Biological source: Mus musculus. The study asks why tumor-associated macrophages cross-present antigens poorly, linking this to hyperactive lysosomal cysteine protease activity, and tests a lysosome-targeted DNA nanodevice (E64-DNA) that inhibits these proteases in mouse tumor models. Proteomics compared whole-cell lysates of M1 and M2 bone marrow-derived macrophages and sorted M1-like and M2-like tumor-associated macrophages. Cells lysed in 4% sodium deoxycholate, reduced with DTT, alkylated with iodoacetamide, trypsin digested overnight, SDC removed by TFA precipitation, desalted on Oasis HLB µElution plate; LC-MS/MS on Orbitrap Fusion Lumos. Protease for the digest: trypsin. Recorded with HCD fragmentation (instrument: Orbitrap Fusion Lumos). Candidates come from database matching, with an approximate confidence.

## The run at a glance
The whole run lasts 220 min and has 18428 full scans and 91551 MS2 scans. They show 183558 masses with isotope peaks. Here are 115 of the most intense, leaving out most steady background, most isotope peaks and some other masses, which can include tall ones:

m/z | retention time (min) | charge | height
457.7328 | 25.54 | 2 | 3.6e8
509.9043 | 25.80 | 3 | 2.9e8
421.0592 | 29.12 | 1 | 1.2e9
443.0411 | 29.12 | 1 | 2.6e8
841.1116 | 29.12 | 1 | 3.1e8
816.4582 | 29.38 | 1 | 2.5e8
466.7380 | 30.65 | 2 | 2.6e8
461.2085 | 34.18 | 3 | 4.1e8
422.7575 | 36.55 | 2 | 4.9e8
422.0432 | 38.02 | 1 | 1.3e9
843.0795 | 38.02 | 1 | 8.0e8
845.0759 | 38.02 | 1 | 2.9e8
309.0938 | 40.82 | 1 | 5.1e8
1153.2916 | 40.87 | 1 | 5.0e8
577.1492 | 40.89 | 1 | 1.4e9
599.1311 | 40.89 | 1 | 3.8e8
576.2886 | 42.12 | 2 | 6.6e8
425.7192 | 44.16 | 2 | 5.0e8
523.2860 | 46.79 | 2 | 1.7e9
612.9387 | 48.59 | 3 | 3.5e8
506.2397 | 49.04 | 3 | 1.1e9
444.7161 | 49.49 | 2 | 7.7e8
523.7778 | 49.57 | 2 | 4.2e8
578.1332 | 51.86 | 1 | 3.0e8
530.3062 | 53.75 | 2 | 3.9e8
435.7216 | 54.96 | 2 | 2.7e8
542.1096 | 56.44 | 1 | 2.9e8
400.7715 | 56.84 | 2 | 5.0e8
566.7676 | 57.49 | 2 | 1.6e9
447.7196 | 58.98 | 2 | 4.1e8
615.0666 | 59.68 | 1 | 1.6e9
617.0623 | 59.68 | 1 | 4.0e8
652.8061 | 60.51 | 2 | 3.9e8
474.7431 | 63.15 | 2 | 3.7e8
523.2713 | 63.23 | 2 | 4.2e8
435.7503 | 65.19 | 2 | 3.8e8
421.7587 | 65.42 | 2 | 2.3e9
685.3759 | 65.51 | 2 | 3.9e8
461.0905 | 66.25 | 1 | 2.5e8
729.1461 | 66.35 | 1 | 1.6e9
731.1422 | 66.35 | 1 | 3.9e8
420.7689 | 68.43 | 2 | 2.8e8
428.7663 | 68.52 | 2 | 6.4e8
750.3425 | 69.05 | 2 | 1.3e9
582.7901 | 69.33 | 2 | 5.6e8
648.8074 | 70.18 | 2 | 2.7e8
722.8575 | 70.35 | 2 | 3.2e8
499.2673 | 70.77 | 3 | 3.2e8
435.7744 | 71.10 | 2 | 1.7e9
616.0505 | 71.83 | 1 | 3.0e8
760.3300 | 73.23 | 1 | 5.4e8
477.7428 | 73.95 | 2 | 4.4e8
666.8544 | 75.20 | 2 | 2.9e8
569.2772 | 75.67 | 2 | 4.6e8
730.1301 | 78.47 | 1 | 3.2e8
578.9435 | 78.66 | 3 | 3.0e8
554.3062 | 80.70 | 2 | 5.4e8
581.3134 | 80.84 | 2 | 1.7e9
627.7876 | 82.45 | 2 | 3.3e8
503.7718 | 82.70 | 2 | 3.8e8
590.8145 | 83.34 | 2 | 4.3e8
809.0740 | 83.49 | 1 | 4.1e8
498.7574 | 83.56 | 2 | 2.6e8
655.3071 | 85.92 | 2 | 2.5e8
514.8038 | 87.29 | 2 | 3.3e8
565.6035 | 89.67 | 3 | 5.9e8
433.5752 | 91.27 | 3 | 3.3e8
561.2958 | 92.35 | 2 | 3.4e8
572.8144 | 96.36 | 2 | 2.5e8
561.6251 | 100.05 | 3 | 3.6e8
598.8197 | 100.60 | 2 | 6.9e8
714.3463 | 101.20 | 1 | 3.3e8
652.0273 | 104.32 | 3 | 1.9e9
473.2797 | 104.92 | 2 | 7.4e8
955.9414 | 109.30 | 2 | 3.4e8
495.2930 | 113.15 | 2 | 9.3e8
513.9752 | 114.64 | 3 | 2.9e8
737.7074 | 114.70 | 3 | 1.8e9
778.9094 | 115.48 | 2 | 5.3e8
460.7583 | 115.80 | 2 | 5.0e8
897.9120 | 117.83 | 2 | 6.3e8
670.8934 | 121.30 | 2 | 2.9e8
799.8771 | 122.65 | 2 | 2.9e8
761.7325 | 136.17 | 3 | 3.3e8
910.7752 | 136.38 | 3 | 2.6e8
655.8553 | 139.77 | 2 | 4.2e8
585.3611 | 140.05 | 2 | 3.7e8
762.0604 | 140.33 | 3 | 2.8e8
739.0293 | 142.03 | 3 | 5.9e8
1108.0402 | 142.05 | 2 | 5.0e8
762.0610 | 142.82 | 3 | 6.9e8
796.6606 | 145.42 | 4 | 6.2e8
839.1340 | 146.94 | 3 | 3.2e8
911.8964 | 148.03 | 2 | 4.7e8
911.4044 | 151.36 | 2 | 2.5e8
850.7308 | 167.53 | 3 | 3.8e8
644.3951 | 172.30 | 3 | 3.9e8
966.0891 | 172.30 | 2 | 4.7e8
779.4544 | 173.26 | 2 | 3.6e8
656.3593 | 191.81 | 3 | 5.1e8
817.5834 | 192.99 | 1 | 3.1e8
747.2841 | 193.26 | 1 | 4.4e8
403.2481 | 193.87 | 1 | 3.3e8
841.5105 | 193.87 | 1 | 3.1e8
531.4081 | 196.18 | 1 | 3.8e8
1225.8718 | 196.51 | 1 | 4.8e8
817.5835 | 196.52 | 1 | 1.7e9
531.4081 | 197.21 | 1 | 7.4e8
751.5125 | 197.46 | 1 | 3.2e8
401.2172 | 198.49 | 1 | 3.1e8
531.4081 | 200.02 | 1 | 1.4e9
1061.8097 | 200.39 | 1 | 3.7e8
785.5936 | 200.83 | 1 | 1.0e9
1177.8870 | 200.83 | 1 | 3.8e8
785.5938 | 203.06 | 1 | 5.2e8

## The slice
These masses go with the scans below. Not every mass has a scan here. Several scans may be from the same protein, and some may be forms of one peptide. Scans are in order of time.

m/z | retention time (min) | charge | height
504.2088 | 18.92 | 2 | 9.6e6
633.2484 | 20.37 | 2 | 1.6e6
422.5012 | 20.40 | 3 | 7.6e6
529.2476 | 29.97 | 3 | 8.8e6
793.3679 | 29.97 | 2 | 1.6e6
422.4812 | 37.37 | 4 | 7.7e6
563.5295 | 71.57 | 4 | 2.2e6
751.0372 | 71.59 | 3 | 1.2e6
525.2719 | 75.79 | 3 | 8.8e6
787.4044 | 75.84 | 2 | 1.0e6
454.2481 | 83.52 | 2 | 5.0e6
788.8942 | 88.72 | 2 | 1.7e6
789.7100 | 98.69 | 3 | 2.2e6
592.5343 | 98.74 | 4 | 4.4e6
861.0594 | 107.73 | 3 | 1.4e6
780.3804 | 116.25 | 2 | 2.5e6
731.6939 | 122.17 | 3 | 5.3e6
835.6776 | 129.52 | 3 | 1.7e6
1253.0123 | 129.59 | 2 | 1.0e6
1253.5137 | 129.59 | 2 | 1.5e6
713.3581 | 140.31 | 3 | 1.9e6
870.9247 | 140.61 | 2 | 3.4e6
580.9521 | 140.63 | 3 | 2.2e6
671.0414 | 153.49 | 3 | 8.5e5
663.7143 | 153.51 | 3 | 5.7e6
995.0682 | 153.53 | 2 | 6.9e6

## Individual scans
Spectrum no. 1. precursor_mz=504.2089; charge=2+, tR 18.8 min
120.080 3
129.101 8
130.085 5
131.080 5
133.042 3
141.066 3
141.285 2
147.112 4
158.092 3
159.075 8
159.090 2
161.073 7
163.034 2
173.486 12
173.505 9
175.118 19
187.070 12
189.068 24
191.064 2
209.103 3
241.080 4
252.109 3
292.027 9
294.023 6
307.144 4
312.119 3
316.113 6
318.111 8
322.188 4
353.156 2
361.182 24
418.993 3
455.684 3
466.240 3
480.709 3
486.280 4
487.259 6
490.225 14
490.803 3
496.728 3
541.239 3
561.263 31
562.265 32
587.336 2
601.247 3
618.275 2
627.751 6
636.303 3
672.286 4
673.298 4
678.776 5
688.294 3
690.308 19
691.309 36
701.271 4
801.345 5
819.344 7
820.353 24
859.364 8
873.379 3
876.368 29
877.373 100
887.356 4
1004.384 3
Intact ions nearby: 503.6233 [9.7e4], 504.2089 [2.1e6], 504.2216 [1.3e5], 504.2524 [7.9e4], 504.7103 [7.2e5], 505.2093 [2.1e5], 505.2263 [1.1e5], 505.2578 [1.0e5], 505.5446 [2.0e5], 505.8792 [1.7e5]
Match: MGEEAEGER
Certainty: 99%
From: Interferon-induced protein with tetratricopeptide repeats 3 (Ifit3, Q64345)
What each peak is:
y1-17 158.092
a2 161.073
y1 175.118
b2 189.068
internal GEE 316.113
b3 318.111
y3 361.182
y4 490.225
y5 561.263
y6-18 672.286
y6 690.308
y7-18 801.345
y7 819.344
y8 876.368

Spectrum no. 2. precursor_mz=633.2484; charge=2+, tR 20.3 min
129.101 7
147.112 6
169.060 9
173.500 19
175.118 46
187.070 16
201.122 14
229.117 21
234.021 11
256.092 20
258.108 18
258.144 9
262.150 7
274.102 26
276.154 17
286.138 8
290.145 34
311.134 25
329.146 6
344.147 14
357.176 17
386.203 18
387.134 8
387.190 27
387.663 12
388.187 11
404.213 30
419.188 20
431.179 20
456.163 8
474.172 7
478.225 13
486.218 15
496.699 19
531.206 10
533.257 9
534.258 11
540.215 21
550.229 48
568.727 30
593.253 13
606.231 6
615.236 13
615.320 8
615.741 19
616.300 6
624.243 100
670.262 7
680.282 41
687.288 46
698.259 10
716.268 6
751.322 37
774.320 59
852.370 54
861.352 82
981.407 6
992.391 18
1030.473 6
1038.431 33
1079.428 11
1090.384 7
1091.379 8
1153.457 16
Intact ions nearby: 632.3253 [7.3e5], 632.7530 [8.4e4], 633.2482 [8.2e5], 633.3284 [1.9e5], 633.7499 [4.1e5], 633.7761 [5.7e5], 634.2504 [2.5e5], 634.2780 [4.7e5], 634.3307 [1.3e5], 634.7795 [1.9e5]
Match: EGSMSSHMEDR
Certainty: 99%
From: Interferon-induced protein with tetratricopeptide repeats 3 (Ifit3, Q64345)
What each peak is:
b2-18 169.060
y1 175.118
b2 187.070
b3-18 256.092
b3 274.102
y2 290.145
y5^2 344.147
b4-18 387.134
y6^2 387.663
y3 419.188
y7^2 431.179
y8^2 496.699
y9-18^2 531.206
y9^2 540.215
y4 550.229
y10^2 568.727
precursor-18^2 624.243
y5-17 670.262
y5 687.288
b7-18 698.259
b7 716.268
y6 774.320
y7 861.352
y8 992.391
y9 1079.428
b10 1091.379
Further peaks fit a co-eluting peptide: LDGETASDSESR [z=2] - b2 229.117, y2 262.150, b3 286.138, y4 478.225, y5 593.253, y6 680.282, y7 751.322, y8 852.370, y9 981.407, y10 1038.431, y11 1153.457

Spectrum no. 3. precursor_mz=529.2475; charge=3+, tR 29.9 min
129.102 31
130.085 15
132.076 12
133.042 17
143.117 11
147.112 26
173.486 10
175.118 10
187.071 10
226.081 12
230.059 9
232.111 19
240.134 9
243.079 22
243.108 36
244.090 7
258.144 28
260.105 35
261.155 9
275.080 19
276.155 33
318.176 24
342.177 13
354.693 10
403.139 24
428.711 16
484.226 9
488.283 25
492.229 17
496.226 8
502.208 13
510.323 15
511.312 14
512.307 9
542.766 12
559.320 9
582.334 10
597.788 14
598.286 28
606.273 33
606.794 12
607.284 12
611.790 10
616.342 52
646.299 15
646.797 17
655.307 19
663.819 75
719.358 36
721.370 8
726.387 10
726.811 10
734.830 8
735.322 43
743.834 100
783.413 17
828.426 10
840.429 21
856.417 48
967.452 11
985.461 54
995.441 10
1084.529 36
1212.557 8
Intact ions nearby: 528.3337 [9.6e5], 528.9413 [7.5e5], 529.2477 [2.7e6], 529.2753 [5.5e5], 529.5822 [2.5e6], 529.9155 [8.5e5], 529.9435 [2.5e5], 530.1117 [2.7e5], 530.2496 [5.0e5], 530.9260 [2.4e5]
Match: VC[Carbamidomethyl]NQVEHLNSEEK
Certainty: 99%
From: Interferon-induced protein with tetratricopeptide repeats 3 (Ifit3, Q64345)
What each peak is:
y1-18 129.102
y1-17 130.085
immonium C(cam) 133.042
y1 147.112
a2 232.111
internal NQ 243.108
y2-18 258.144
b2 260.105
internal C[Carbamidomethyl]N 275.080
y2 276.155
internal NQV 342.177
internal C[Carbamidomethyl]NQ 403.139
y7^2 428.711
y8-18^2 484.226
y4 492.229
y12^3 496.226
b4 502.208
y9^2 542.766
y10-18^2 597.788
y10-17^2 598.286
y5 606.273
y10^2 606.794
y11-17^2 655.307
y11^2 663.819
y6 719.358
y12-18^2 734.830
y12-17^2 735.322
y12^2 743.834
y7 856.417
y8-18 967.452
y8 985.461
y9 1084.529
Further peaks fit a co-eluting peptide: RPITGGSGGGEGAGLGGGK [z=3] - y3 261.155, y4 318.176, y6 488.283, y7 559.320, b6 582.334, y8 616.342, b8 726.387, b9 783.413, b10 840.429

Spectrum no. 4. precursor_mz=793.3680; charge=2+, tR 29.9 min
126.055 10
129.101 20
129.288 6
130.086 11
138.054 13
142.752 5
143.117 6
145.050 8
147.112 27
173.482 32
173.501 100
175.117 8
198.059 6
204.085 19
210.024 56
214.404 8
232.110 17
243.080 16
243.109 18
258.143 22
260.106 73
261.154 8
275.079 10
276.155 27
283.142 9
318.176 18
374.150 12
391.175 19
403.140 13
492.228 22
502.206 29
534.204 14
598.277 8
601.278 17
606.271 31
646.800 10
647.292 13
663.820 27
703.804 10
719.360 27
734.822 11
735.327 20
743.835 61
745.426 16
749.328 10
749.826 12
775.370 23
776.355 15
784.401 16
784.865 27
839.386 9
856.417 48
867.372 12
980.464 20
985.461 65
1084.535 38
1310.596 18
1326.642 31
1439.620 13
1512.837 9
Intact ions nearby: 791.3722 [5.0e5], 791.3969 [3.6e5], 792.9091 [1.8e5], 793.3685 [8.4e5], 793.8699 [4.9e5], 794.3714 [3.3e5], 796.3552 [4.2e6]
The same neutral mass as scan 3, at another charge and at about the same time. The peaks in common include that scan's y4, y5, y6, y7, y8, y9, y11^2 and y12^2.
Match: VC[Carbamidomethyl]NQVEHLNSEEK
Certainty: 99%
From: Interferon-induced protein with tetratricopeptide repeats 3 (Ifit3, Q64345)
What each peak is:
y1-18 129.101
y1-17 130.086
y1 147.112
a2 232.110
internal NQ 243.109
y2-18 258.143
b2 260.106
internal C[Carbamidomethyl]N 275.079
y2 276.155
b3 374.150
internal C[Carbamidomethyl]NQ 403.140
y4 492.228
b4 502.206
y10-17^2 598.277
b5 601.278
y5 606.271
b11-18^2 646.800
b11-17^2 647.292
y11^2 663.820
y6 719.360
y12-18^2 734.822
y12-17^2 735.327
y12^2 743.835
precursor-17^2 784.865
y7-17 839.386
y7 856.417
b7 867.372
b8 980.464
y8 985.461
y9 1084.535
b11 1310.596
y11 1326.642
b12 1439.620

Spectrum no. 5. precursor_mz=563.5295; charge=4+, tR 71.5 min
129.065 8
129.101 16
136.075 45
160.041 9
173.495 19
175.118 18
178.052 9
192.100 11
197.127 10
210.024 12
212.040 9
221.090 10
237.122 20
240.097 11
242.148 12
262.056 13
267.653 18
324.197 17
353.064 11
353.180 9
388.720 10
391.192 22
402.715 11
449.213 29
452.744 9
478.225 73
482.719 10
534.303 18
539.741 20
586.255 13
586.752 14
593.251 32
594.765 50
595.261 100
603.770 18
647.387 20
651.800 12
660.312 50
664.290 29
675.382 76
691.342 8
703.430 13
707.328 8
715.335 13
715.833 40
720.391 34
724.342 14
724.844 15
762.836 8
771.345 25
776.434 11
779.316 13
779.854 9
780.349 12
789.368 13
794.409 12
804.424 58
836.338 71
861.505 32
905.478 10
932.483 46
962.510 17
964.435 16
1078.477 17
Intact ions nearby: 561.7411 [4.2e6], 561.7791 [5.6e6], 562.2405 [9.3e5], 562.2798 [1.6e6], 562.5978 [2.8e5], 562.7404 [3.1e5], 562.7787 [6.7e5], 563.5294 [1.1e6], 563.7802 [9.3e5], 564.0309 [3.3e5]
Match: YREILEQLQNKGDADSSER
Certainty: 99%
From: Interferon-induced protein with tetratricopeptide repeats 3 (Ifit3, Q64345)
What each peak is:
immonium Y 136.075
y1 175.118
internal QL 242.148
y3 391.192
b6^2 402.715
b3 449.213
y4 478.225
y9^2 482.719
y10^2 539.741
y5 593.251
y11-18^2 594.765
y11-17^2 595.261
y11^2 603.770
a5 647.387
y12-17^2 651.800
y12^2 660.312
y6 664.290
b5 675.382
y13-18^2 715.335
y13-17^2 715.833
y13^2 724.342
y13^2 13C 724.844
a6 776.434
y7 779.316
y14-18^2 779.854
y14-17^2 780.349
b13^2 794.409
b6 804.424
y8 836.338
b7 932.483
y9 964.435
y10 1078.477

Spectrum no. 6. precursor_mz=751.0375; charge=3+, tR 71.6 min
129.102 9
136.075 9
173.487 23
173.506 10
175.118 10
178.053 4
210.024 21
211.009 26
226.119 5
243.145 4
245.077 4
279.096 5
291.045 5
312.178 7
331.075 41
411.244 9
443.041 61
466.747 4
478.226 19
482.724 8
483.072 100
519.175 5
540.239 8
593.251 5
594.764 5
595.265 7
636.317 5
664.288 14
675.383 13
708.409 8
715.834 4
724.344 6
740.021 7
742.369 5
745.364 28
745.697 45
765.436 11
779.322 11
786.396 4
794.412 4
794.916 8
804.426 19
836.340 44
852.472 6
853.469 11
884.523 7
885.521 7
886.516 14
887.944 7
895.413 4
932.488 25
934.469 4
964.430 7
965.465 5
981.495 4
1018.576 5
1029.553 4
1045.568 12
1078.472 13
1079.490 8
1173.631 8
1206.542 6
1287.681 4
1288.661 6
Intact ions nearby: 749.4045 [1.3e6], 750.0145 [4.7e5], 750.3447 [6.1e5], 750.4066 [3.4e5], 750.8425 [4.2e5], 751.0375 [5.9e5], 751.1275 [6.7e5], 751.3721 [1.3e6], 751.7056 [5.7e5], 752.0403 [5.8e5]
The same neutral mass as scan 5, in a different charge state and at about the same time. The peaks in common include that scan's y5, y6, y7, y8, y9, y9^2, y10 and y13^2.
Match: YREILEQLQNKGDADSSER
Certainty: 99%
From: Interferon-induced protein with tetratricopeptide repeats 3 (Ifit3, Q64345)
What each peak is:
immonium Y 136.075
y1 175.118
b7^2 466.747
y4 478.226
y9^2 482.724
y5 593.251
y11-18^2 594.764
y11-17^2 595.265
y6 664.288
b5 675.383
y13-17^2 715.834
y13^2 724.344
precursor-17^3 745.364
precursor-17^3 13C 745.697
y7 779.322
b13^2 794.412
b13^2 13C 794.916
b6 804.426
y8 836.340
b7 932.488
y9 964.430
b17-18^2 965.465
b8 1045.568
y10 1078.472
b9 1173.631
y11 1206.542
b10 1287.681

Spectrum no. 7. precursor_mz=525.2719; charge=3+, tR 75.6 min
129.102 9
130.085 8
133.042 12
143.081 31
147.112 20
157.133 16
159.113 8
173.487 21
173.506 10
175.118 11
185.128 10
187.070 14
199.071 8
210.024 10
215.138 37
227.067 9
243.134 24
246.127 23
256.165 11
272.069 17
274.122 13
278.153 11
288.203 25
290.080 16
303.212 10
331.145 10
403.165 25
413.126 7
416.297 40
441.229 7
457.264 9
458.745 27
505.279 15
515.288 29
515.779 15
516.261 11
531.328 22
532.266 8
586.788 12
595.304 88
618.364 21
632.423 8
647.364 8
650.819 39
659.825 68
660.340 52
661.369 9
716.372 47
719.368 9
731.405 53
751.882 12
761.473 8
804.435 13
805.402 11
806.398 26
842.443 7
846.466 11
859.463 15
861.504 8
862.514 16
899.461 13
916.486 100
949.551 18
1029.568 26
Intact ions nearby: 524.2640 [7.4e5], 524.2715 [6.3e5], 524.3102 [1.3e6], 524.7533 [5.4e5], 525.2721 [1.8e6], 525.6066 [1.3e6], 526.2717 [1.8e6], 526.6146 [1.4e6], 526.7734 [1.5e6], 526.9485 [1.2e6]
Match: AALEC[Carbamidomethyl]LGQAEDLRK
Certainty: 99%
From: Interferon-induced protein with tetratricopeptide repeats 3 (Ifit3, Q64345)
What each peak is:
y1-18 129.102
y1-17 130.085
immonium C(cam) 133.042
b2 143.081
y1 147.112
internal AL-28 157.133
internal AL 185.128
internal LE-28 215.138
internal LE 243.134
internal C[Carbamidomethyl]L-28 246.127
b3 256.165
internal EC[Carbamidomethyl]-18 272.069
internal C[Carbamidomethyl]L 274.122
internal EC[Carbamidomethyl] 290.080
y2 303.212
internal C[Carbamidomethyl]LG 331.145
internal LEC[Carbamidomethyl] 403.165
y3 416.297
y8^2 458.745
y9^2 515.288
y4 531.328
y10-17^2 586.788
y10^2 595.304
y11-18^2 650.819
y11^2 659.825
y12^2 716.372
y6 731.405
y13^2 751.882
y7-17 842.443
y7 859.463
y8-17 899.461
y8 916.486
y9 1029.568

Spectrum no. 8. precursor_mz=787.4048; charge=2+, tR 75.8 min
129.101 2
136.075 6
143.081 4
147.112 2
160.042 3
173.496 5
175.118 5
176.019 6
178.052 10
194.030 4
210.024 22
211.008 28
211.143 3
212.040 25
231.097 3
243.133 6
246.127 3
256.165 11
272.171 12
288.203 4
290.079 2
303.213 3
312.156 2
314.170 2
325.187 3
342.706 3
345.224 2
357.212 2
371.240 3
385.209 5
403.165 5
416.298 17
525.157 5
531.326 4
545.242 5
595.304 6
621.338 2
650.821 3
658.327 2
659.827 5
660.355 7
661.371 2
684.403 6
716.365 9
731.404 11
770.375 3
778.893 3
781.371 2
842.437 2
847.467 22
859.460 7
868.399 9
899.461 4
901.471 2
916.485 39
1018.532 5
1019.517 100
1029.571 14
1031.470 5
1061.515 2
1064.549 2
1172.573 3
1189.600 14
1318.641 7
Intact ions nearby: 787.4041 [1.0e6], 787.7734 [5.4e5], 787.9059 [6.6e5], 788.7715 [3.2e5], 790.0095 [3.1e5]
Same neutral mass as scan 7, at another charge and at about the same time. Shared peaks include that scan's y4, y6, y7, y8, y9, y10^2, y11^2 and y12^2.
Match: AALEC[Carbamidomethyl]LGQAEDLRK
Certainty: 99%
From: Interferon-induced protein with tetratricopeptide repeats 3 (Ifit3, Q64345)
What each peak is:
y1-18 129.101
b2 143.081
y1 147.112
b3 256.165
y2 303.213
internal ALE 314.170
a4 357.212
b4 385.209
internal LEC[Carbamidomethyl] 403.165
y3 416.298
y4 531.326
b5 545.242
y10^2 595.304
y11-18^2 650.821
b6 658.327
y11^2 659.827
y12^2 716.365
y6 731.404
precursor-17^2 778.893
y7-17 842.437
y7 859.460
y8-17 899.461
y8 916.485
y9 1029.571
y10-17 1172.573
y10 1189.600
y11 1318.641

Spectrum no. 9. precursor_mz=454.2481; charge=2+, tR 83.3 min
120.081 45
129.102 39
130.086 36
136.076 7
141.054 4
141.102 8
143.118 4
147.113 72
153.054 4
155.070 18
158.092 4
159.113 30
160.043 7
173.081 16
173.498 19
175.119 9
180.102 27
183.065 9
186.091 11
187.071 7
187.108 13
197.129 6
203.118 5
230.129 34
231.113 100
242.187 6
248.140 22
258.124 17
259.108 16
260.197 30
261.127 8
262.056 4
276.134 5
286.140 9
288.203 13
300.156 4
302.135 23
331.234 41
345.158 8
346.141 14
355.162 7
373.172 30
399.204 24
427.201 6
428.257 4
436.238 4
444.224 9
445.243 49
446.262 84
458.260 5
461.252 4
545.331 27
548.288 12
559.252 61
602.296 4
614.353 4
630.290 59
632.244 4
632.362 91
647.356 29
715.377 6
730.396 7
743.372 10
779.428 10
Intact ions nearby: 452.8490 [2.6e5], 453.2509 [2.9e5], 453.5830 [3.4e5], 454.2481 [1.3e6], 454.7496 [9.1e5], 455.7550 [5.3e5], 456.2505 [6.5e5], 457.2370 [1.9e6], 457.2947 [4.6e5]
Match: QFSVDALK
Certainty: 99%
From: Interferon-induced protein with tetratricopeptide repeats 3 (Ifit3, Q64345)
What each peak is:
immonium F 120.081
y1-18 129.102
y1-17 130.086
y1 147.113
internal SV-28 159.113
internal DA 187.071
internal SV 187.108
y2-18 242.187
a2 248.140
b2-18 258.124
b2-17 259.108
y2 260.197
b2 276.134
internal VDA 286.140
internal DAL 300.156
internal SVD 302.135
y3 331.234
b3-18 345.158
b3-17 346.141
internal SVDA 373.172
b4-18 444.224
precursor-18^2 445.243
y4 446.262
y5 545.331
b5-18 559.252
y6-18 614.353
b6-18 630.290
y6 632.362
b7-18 743.372
y7 779.428

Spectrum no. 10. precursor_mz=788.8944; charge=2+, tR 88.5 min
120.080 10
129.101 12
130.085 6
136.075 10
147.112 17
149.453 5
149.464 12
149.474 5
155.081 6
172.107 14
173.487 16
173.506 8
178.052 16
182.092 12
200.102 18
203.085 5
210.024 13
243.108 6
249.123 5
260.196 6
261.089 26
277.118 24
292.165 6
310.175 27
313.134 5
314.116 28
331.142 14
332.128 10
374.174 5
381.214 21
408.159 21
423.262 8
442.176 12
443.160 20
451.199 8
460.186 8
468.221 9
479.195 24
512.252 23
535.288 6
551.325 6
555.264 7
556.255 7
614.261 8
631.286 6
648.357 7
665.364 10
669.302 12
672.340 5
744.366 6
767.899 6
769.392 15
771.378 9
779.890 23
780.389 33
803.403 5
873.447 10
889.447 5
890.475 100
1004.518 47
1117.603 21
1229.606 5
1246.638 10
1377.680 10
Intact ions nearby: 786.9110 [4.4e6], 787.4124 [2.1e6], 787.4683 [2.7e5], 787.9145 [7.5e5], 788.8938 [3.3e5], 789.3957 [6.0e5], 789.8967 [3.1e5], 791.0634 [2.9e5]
Match: QAMELNPQNQYLK
Certainty: 99%
From: Interferon-induced protein with tetratricopeptide repeats 3 (Ifit3, Q64345)
What each peak is:
y1-18 129.101
y1-17 130.085
immonium Y 136.075
y1 147.112
a2 172.107
b2-18 182.092
b2 200.102
internal AM 203.085
internal QN 243.108
y2 260.196
internal ME 261.089
b3-18 313.134
b3-17 314.116
b3 331.142
internal AME 332.128
internal MEL 374.174
y3 423.262
b4-18 442.176
b4-17 443.160
b4 460.186
internal PQNQ 468.221
y4 551.325
b5-18 555.264
b5-17 556.255
internal PQNQY 631.286
y5 665.364
b6-18 669.302
internal PQNQYL 744.366
precursor-18^2 779.890
precursor-17^2 780.389
y7-17 873.447
y7 890.475
y8 1004.518
y9 1117.603
y10-17 1229.606
y10 1246.638
y11 1377.680

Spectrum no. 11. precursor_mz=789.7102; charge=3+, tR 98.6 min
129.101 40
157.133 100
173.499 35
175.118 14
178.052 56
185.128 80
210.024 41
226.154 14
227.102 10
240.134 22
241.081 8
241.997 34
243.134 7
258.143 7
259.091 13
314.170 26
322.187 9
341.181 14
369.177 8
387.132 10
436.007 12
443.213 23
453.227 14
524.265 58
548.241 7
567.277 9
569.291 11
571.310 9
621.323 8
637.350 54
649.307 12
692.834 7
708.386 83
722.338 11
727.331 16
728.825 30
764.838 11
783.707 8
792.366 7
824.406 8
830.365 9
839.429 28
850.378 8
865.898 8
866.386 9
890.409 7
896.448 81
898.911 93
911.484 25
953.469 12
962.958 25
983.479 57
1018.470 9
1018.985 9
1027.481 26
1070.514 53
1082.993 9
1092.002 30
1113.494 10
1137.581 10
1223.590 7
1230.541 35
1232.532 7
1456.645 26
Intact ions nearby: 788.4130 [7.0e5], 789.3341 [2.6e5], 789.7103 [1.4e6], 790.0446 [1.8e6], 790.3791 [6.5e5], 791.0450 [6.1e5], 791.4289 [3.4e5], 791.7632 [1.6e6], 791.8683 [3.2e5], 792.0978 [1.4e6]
Match: ALEEKPKDPEC[Carbamidomethyl]SSGMAIAMFR
Certainty: 99%
From: Interferon-induced protein with tetratricopeptide repeats 3 (Ifit3, Q64345)
What each peak is:
a2 157.133
y1 175.118
b2 185.128
internal KP 226.154
internal PE 227.102
internal EK-18 240.134
internal EE-18 241.081
internal LE 243.134
internal EK 258.143
internal EE 259.091
b3 314.170
y2 322.187
internal PKD 341.181
internal PEC[Carbamidomethyl] 387.132
b4 443.213
y3 453.227
y4 524.265
internal PKDPE 567.277
b10^2 569.291
b5 571.310
y5 637.350
b11^2 649.307
b12^2 692.834
y6 708.386
b13-18^2 727.331
y13^2 728.825
precursor-18^3 783.707
b15^2 830.365
y7 839.429
y15^2 850.378
b16^2 865.898
y16-17^2 890.409
y8 896.448
y16^2 898.911
b8 911.484
y17^2 962.958
y9 983.479
y18-18^2 1018.470
y18^2 1027.481
y10 1070.514
y19-18^2 1082.993
y19^2 1092.002
b10 1137.581
y11 1230.541
y13 1456.645

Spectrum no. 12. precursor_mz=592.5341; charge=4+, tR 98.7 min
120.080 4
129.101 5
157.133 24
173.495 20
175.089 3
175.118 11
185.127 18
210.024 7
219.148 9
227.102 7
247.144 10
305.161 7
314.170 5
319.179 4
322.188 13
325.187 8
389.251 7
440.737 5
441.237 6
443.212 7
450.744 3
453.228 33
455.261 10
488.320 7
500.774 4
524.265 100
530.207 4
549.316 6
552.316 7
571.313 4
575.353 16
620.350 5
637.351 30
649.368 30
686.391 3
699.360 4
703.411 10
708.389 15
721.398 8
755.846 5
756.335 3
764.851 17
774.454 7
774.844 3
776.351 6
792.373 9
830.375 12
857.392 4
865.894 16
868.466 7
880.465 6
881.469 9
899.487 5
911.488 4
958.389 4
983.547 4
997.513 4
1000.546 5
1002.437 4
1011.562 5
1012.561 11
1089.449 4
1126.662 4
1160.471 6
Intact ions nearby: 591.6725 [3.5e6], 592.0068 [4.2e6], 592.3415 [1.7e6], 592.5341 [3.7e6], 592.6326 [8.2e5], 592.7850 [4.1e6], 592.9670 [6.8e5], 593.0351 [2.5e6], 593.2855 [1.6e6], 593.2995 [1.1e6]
Same neutral mass as scan 11, in a different charge state and at about the same time. The peaks in common include scan 11's b15^2, b16^2, y1, y2, y3, y4, y5 and y6.
Match: ALEEKPKDPEC[Carbamidomethyl]SSGMAIAMFR
Certainty: 99%
From: Interferon-induced protein with tetratricopeptide repeats 3 (Ifit3, Q64345)
What each peak is:
immonium F 120.080
a2 157.133
y1 175.118
b2 185.127
internal PE 227.102
y2-17 305.161
b3 314.170
y5^2 319.179
y2 322.188
b4 443.212
y3 453.228
y4 524.265
b5 571.313
y5 637.351
y6 708.389
b14-18^2 755.846
b14-17^2 756.335
b14^2 764.851
b15^2 830.375
b16-17^2 857.392
b16^2 865.894
b8 911.488
Further peaks fit a co-eluting peptide: VFVGEEDPEAQSVTLR [z=3] - b2 247.144, y3 389.251, y4 488.320, y5 575.353, y6 703.411, b7 776.351, y9 1000.546, b9 1002.437

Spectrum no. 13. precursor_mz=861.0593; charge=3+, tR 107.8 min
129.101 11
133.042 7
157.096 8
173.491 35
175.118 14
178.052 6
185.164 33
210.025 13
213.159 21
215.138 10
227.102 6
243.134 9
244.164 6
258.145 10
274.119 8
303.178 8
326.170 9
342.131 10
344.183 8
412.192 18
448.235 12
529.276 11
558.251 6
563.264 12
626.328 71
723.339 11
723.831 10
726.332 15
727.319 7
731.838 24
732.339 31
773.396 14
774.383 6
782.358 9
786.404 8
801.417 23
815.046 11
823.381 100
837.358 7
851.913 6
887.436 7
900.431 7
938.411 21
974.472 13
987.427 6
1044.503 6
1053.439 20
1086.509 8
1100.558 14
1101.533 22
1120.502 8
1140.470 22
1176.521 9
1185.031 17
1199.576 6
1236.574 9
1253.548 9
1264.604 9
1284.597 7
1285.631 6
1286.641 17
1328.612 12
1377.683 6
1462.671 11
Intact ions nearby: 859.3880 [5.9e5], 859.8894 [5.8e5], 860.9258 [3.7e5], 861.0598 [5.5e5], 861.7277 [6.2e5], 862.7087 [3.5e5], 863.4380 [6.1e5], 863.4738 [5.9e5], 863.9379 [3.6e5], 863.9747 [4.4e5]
Match: VLEDEEGAKDIELSDDPYDC[Carbamidomethyl]IR
Certainty: 99%
From: Exosome complex exonuclease RRP42 (Exosc7, Q9D0M0)
What each peak is:
immonium C(cam) 133.042
y1 175.118
a2 185.164
b2 213.159
y6^2 412.192
y3 448.235
y4 563.264
y5 726.332
y6 823.381
y7 938.411
y8 1053.439
b10 1086.509
y19^2 1120.502
y9 1140.470
y20-17^2 1176.521
y20^2 1185.031
b11 1199.576
y10 1253.548
b12 1328.612
Further peaks fit a co-eluting peptide: GVTPEDFSNFPPEQR [z=2] - b2 157.096, b3 258.145, y2 303.178, y4 529.276, y5 626.328, y6 773.396, y7 887.436, y8 974.472, y10 1236.574, y12 1462.671

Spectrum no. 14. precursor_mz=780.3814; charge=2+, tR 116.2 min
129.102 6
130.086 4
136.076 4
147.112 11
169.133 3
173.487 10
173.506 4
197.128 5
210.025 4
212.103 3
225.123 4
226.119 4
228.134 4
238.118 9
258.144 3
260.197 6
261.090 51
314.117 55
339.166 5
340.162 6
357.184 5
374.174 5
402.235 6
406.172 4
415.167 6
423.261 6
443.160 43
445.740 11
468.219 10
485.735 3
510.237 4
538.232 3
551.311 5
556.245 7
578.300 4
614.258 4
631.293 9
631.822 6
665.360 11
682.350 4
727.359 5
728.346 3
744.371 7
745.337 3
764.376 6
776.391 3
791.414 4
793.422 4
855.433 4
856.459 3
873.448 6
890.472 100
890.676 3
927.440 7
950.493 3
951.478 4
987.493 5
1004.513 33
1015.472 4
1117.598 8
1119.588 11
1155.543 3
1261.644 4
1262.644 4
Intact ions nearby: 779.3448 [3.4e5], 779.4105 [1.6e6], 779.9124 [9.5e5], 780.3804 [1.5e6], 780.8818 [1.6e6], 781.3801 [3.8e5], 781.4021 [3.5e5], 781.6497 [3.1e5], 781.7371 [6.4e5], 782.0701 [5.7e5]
Compared with scan 10, the neutral mass is about 17.03 Da lighter. Shared peaks include scan 10's y1, y2, y3, y5, y7, y8 and y9. Shifted by that mass: that scan's b3 to 314.117, b4 to 443.160.
Match: [Gln->pyro-Glu]-QAMELNPQNQYLK
Certainty: 99%
From: Interferon-induced protein with tetratricopeptide repeats 3 (Ifit3, Q64345)
What each peak is:
y1-18 129.102
y1-17 130.086
immonium Y 136.076
y1 147.112
internal NP 212.103
internal PQ 226.119
internal LN 228.134
y2 260.197
internal ME 261.090
b3 314.117
internal NPQ 340.162
internal MEL 374.174
internal NQY 406.172
a4 415.167
y3 423.261
b4 443.160
y7^2 445.740
internal PQNQ 468.219
b5-18 538.232
b5 556.245
y5 665.360
internal PQNQYL 744.371
y6-17 776.391
y6 793.422
y7-17 873.448
y7 890.472
y8-17 987.493
y8 1004.513
y9 1117.598

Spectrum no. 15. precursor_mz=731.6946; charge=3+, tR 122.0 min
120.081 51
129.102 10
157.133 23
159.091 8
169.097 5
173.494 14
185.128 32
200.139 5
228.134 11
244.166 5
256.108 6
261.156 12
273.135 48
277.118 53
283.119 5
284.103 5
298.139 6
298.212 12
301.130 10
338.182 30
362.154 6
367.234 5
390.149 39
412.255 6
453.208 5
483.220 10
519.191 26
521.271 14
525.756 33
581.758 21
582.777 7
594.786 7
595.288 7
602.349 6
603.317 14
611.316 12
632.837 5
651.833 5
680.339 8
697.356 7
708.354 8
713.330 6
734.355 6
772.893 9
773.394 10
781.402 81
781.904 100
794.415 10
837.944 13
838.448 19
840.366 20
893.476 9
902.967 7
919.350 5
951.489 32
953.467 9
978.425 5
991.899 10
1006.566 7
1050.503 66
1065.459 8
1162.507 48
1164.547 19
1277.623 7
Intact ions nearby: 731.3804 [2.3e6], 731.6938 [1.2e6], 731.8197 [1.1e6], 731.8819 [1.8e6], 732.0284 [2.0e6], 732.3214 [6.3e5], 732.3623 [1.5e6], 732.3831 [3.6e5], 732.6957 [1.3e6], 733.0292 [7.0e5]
Match: unassigned

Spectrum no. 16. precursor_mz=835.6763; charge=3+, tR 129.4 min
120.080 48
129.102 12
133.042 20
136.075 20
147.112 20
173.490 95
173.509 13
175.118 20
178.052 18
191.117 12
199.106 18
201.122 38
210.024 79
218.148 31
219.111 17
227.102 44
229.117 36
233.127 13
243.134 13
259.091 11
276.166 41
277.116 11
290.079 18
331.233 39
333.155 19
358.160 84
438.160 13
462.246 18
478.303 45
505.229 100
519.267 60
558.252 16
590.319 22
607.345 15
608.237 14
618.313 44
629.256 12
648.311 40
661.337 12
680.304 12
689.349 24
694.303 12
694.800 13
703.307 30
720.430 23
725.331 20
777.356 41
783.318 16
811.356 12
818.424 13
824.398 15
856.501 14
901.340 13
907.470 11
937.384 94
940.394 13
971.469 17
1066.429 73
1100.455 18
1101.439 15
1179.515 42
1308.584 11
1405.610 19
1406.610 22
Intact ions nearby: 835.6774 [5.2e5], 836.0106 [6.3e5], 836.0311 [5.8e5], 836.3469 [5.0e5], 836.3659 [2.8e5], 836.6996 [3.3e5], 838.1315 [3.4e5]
Match: FANPYSMEC[Carbamidomethyl]PELEC[Carbamidomethyl]EEGWTR
Certainty: 99%
From: Interferon-induced protein with tetratricopeptide repeats 3 (Ifit3, Q64345)
What each peak is:
immonium F 120.080
immonium C(cam) 133.042
immonium Y 136.075
y1 175.118
a2 191.117
b2 219.111
y2 276.166
b3 333.155
y3 462.246
y4 519.267
internal PYSME 608.237
internal PELEC[Carbamidomethyl] 629.256
y5 648.311
b6 680.304
y11-18^2 694.303
y11-17^2 694.800
y11^2 703.307
y6 777.356
y12^2 783.318
b7 811.356
y7 937.384
b8 940.394
y8 1066.429
y9 1179.515
y11 1405.610
y11 13C 1406.610

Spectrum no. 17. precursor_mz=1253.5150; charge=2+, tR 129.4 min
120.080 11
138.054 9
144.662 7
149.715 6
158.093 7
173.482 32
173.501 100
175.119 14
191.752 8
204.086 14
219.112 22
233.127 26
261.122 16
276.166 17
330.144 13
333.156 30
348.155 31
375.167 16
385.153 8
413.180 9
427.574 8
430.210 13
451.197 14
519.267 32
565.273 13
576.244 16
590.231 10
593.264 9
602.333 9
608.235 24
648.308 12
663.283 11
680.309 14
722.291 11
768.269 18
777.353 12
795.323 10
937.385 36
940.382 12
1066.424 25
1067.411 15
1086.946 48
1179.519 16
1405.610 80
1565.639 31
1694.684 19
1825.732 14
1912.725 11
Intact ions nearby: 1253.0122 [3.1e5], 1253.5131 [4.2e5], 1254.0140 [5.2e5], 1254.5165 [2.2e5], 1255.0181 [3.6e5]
Match: FANPYSMEC[Carbamidomethyl]PELEC[Carbamidomethyl]EEGWTR with an M+1 precursor
Certainty: 99%
From: Interferon-induced protein with tetratricopeptide repeats 3 (Ifit3, Q64345)
What each peak is:
immonium F 120.080
y1-17 158.093
y1 175.119
b2 219.112
internal PY-28 233.127
internal PY 261.122
y2 276.166
internal PYS-18 330.144
b3 333.156
internal PYS 348.155
internal NPY 375.167
b4-17 413.180
b4 430.210
y4 519.267
a5 565.273
b5-17 576.244
b5 593.264
internal PYSME 608.235
y5 648.308
b6-17 663.283
b6 680.309
internal PYSMEC[Carbamidomethyl] 768.269
y6 777.353
y7 937.385
b8 940.382
y8 1066.424
y17^2 1086.946
y9 1179.519
y11 1405.610
y12 1565.639
y13 1694.684
y14 1825.732
y15 1912.725

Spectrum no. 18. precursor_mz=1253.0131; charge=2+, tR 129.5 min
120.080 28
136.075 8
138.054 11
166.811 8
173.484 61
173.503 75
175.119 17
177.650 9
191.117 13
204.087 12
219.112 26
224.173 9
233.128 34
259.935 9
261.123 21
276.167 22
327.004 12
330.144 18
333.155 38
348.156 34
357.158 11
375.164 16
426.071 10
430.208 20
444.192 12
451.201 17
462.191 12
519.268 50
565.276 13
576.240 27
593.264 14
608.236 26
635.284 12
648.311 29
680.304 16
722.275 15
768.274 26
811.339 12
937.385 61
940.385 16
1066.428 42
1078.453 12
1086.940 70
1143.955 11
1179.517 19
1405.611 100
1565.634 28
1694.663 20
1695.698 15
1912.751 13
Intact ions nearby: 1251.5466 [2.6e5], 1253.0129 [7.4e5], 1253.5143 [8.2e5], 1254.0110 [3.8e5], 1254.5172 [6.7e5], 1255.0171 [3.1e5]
The same neutral mass as scan 16, in a different charge state and at about the same time. The peaks in common include that scan's y1, y2, y4, y5, y7, y8, y9 and y11.
Match: FANPYSMEC[Carbamidomethyl]PELEC[Carbamidomethyl]EEGWTR
Certainty: 99%
From: Interferon-induced protein with tetratricopeptide repeats 3 (Ifit3, Q64345)
What each peak is:
immonium F 120.080
immonium Y 136.075
y1 175.119
a2 191.117
b2 219.112
internal PY-28 233.128
internal PY 261.123
y2 276.167
internal PYS-18 330.144
b3 333.155
internal PYS 348.156
internal NPY 375.164
b4 430.208
y4 519.268
a5 565.276
b5-17 576.240
b5 593.264
internal PYSME 608.236
y5 648.311
b6 680.304
internal PYSMEC[Carbamidomethyl] 768.274
b7 811.339
y7 937.385
b8 940.385
y8 1066.428
y17^2 1086.940
y18^2 1143.955
y9 1179.517
y11 1405.611
y12 1565.634
y13 1694.663
y15 1912.751

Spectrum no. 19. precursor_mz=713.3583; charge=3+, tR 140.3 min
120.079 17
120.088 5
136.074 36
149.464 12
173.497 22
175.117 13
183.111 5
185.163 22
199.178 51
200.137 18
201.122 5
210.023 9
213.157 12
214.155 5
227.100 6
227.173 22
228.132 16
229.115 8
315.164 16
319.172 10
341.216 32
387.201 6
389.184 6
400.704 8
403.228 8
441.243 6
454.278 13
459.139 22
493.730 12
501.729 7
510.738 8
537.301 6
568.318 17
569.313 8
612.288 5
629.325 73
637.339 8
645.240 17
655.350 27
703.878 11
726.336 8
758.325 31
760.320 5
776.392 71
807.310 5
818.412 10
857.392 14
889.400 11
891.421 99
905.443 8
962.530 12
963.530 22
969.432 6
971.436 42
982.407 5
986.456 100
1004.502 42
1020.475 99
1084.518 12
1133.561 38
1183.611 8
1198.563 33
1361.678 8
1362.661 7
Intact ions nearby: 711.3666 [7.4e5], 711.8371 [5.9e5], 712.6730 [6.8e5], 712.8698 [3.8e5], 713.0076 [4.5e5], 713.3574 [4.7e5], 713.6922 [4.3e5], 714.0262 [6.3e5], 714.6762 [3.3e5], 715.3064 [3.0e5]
Match: RSPLNSYSDLIDFPEVER with an M+1 precursor
Certainty: 99%
From: Interferon-induced protein with tetratricopeptide repeats 3 (Ifit3, Q64345)
What each peak is:
immonium F 120.079
immonium Y 136.074
y1 175.117
internal LI-28 199.178
internal LN-28 200.137
internal DL-28 201.122
internal LI 227.173
internal LN 228.132
internal DL 229.115
y5^2 315.164
b6-18^2 319.172
b7-18^2 400.704
y3 403.228
b4 454.278
b9-18^2 501.729
b9^2 510.738
b5 568.318
y5-17 612.288
y5 629.325
b6-18 637.339
b6 655.350
y6 776.392
b7 818.412
y7 891.421
b8 905.443
y8 1004.502
b9 1020.475
b10 1133.561
b12 1361.678

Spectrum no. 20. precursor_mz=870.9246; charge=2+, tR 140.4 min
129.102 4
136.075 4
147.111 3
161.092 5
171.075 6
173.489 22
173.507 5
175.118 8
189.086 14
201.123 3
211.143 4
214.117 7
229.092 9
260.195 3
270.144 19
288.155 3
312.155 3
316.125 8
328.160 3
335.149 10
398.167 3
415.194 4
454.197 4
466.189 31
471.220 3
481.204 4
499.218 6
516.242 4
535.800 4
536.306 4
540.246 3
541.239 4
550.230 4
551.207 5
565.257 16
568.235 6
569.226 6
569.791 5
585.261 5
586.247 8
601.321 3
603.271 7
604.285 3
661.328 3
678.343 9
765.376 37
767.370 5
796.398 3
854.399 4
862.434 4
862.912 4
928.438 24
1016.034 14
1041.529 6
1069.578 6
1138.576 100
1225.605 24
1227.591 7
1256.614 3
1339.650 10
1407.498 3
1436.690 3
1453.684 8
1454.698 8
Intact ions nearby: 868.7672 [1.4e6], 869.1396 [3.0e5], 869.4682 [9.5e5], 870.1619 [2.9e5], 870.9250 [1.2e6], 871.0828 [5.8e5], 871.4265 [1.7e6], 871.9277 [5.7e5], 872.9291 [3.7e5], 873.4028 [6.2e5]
Match: STVNNSPLYSLVMC[Carbamidomethyl]R
Certainty: 99%
From: Interferon-induced protein with tetratricopeptide repeats 3 (Ifit3, Q64345)
What each peak is:
immonium Y 136.075
a2 161.092
b2-18 171.075
y1 175.118
b2 189.086
internal TV 201.123
internal PL 211.143
internal VN 214.117
internal NN 229.092
b3-18 270.144
b3 288.155
internal NNS 316.125
internal VNN 328.160
y2 335.149
internal VNNS 415.194
y3 466.189
b5-17 499.218
b5 516.242
y4 565.257
y9^2 569.791
b6-18 585.261
b6-17 586.247
b6 603.271
y5 678.343
y6 765.376
y7 928.438
y8 1041.529
y9 1138.576
y10 1225.605
y11 1339.650
y12 1453.684
y12 13C 1454.698

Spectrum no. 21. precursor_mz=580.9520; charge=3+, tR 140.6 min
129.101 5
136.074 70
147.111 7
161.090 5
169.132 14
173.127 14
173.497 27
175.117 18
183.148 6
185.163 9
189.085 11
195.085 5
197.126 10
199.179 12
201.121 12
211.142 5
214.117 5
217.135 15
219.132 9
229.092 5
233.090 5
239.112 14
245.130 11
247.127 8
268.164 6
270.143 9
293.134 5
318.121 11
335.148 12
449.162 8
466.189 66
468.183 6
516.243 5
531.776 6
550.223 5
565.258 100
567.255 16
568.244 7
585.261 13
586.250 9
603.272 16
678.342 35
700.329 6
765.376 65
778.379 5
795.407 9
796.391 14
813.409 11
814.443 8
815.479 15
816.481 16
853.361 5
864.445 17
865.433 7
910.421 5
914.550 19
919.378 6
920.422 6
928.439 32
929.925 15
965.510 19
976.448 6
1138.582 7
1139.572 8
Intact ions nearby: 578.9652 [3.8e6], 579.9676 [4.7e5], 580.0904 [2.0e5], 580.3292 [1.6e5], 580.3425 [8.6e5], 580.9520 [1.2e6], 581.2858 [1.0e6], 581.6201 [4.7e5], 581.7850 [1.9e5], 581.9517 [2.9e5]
The same neutral mass as scan 20, at another charge and at about the same time. Shared peaks include that scan's y1, y2, y3, y4, y5, y6, y7 and y9.
Match: STVNNSPLYSLVMC[Carbamidomethyl]R
Certainty: 99%
From: Interferon-induced protein with tetratricopeptide repeats 3 (Ifit3, Q64345)
What each peak is:
immonium Y 136.074
a2 161.090
internal TV-28 173.127
y1 175.117
internal PL-28 183.148
b2 189.085
internal TV 201.121
internal PL 211.142
internal VN 214.117
internal NN 229.092
b3-18 270.143
y2-17 318.121
y2 335.148
y3-17 449.162
y3 466.189
b5 516.243
y4 565.258
b6-18 585.261
b6-17 586.250
b6 603.272
y5 678.342
b7 700.329
y6 765.376
b8-18 795.407
b8-17 796.391
b8 813.409
y7-18 910.421
y7 928.439
y9 1138.582

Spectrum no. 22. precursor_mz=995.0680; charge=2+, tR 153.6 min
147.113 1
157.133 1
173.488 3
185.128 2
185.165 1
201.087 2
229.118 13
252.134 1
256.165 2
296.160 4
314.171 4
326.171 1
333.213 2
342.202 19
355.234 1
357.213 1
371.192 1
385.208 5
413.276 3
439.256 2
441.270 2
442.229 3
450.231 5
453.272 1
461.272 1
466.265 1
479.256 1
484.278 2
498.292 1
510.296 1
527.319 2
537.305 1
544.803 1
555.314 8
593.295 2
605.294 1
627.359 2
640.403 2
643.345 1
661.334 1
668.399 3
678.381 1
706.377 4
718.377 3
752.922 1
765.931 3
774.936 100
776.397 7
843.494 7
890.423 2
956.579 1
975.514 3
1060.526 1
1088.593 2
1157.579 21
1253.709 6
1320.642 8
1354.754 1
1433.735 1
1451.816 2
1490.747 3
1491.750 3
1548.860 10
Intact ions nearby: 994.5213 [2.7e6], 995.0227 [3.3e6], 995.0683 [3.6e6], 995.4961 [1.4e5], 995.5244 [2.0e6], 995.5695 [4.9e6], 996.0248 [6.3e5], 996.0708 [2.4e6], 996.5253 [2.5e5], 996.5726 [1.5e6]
Match: VELVPPTPAEIPTAIQSVK
Certainty: 99%
From: ATP synthase F(0) complex subunit g, mitochondrial (Atp5mg, Q9CPQ8)
What each peak is:
y1 147.113
internal AE 201.087
b2 229.118
internal PPT 296.160
internal AEI 314.171
y3 333.213
b3 342.202
a4 413.276
internal ELVP 439.256
b4 441.270
y4 461.272
internal PPTPAE 593.295
y12^2 627.359
y15-18^2 765.931
y15^2 774.936
y8 843.494
y9 956.579
y12 1253.709
y13 1354.754
y14 1451.816
y15 1548.860
Further peaks fit a co-eluting peptide: AIAELGIYPAVDPLDSTSR [z=2] - b2 185.128, b3 256.165, b4 385.208, y4 450.231, b5 498.292, b6 555.314, b7 668.399, y8 890.423, y10 1060.526, y11 1157.579, y12 1320.642, y13 1433.735, y14 1490.747

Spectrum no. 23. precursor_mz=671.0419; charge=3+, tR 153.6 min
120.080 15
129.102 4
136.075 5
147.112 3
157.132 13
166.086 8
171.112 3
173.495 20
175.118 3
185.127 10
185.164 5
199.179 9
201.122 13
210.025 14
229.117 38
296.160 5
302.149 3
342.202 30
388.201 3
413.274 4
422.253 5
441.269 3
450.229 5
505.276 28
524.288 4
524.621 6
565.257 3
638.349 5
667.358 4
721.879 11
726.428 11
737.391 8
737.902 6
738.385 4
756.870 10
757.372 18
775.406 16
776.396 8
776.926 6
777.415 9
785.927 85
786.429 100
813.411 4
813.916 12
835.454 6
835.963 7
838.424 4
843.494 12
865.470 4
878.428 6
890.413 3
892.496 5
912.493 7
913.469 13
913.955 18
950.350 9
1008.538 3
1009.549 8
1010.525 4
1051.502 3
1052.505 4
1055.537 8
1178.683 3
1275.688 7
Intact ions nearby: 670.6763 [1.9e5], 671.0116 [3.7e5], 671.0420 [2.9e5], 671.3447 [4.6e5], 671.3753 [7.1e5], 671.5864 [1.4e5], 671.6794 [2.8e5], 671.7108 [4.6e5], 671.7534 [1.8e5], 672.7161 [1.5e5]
Match: VELVPPTPAEIPTAIQSVK and a sodium ion in place of a proton (+21.982 Da), position not fixed by the fragments
Certainty: 40%
Lower-ranked matches: another sequence or form (prob. 60%)
From: ATP synthase F(0) complex subunit g, mitochondrial (Atp5mg, Q9CPQ8), if the peptide is right
What each peak is:
y1-18 129.102
y1 147.112
a2 201.122
b2 229.117
internal PPT 296.160
b3 342.202
a4 413.274
y8^2 422.253
b4 441.269
y12^2 638.349
y14^2 737.391
y15-18^2 776.926
y15-17^2 777.415
y15^2 785.927
y15^2 13C 786.429
y16^2 835.454
y8 843.494
b10 1055.537
y12 1275.688

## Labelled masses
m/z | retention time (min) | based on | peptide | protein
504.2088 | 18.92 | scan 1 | MGEEAEGER | Ifit3
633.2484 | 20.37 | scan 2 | EGSMSSHMEDR | Ifit3
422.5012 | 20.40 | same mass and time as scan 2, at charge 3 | EGSMSSHMEDR | Ifit3
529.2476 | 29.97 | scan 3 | VC[Carbamidomethyl]NQVEHLNSEEK | Ifit3
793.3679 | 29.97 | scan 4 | VC[Carbamidomethyl]NQVEHLNSEEK | Ifit3
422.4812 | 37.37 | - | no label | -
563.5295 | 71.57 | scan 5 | YREILEQLQNKGDADSSER | Ifit3
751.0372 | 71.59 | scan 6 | YREILEQLQNKGDADSSER | Ifit3
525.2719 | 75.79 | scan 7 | AALEC[Carbamidomethyl]LGQAEDLRK | Ifit3
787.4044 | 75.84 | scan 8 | AALEC[Carbamidomethyl]LGQAEDLRK | Ifit3
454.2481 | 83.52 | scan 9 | QFSVDALK | Ifit3
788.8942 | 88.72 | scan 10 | QAMELNPQNQYLK | Ifit3
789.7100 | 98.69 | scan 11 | ALEEKPKDPEC[Carbamidomethyl]SSGMAIAMFR | Ifit3
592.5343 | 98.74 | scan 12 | ALEEKPKDPEC[Carbamidomethyl]SSGMAIAMFR | Ifit3
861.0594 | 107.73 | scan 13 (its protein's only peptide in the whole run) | VLEDEEGAKDIELSDDPYDC[Carbamidomethyl]IR | Exosc7 (rests on one peptide)
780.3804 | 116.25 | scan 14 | [Gln->pyro-Glu]-QAMELNPQNQYLK | Ifit3
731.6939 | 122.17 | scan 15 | no label | -
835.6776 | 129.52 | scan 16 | FANPYSMEC[Carbamidomethyl]PELEC[Carbamidomethyl]EEGWTR | Ifit3
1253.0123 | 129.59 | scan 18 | FANPYSMEC[Carbamidomethyl]PELEC[Carbamidomethyl]EEGWTR | Ifit3
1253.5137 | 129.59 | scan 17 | FANPYSMEC[Carbamidomethyl]PELEC[Carbamidomethyl]EEGWTR with an M+1 precursor | Ifit3
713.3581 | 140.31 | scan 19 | RSPLNSYSDLIDFPEVER with an M+1 precursor | Ifit3
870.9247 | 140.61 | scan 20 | STVNNSPLYSLVMC[Carbamidomethyl]R | Ifit3
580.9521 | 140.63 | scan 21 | STVNNSPLYSLVMC[Carbamidomethyl]R | Ifit3
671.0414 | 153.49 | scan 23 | VELVPPTPAEIPTAIQSVK with a sodium ion in place of a proton (+21.982 Da); the site is not settled (only a guess) | Atp5mg, if the peptide is right
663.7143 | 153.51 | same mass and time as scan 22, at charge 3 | VELVPPTPAEIPTAIQSVK | Atp5mg
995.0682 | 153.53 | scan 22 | VELVPPTPAEIPTAIQSVK | Atp5mg

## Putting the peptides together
- Scans 1, 2, 3, 4, 5, 6, 7, 8, 9, 10, 11, 12, 14, 16, 17, 18, 19, 20 and 21: 11 peptides of Interferon-induced protein with tetratricopeptide repeats 3 (Ifit3, Q64345). These scans cover residues 27-50, 69-82, 127-146, 162-182, 190-210, 220-228, 270-303 and 326-343 of its 403 residues.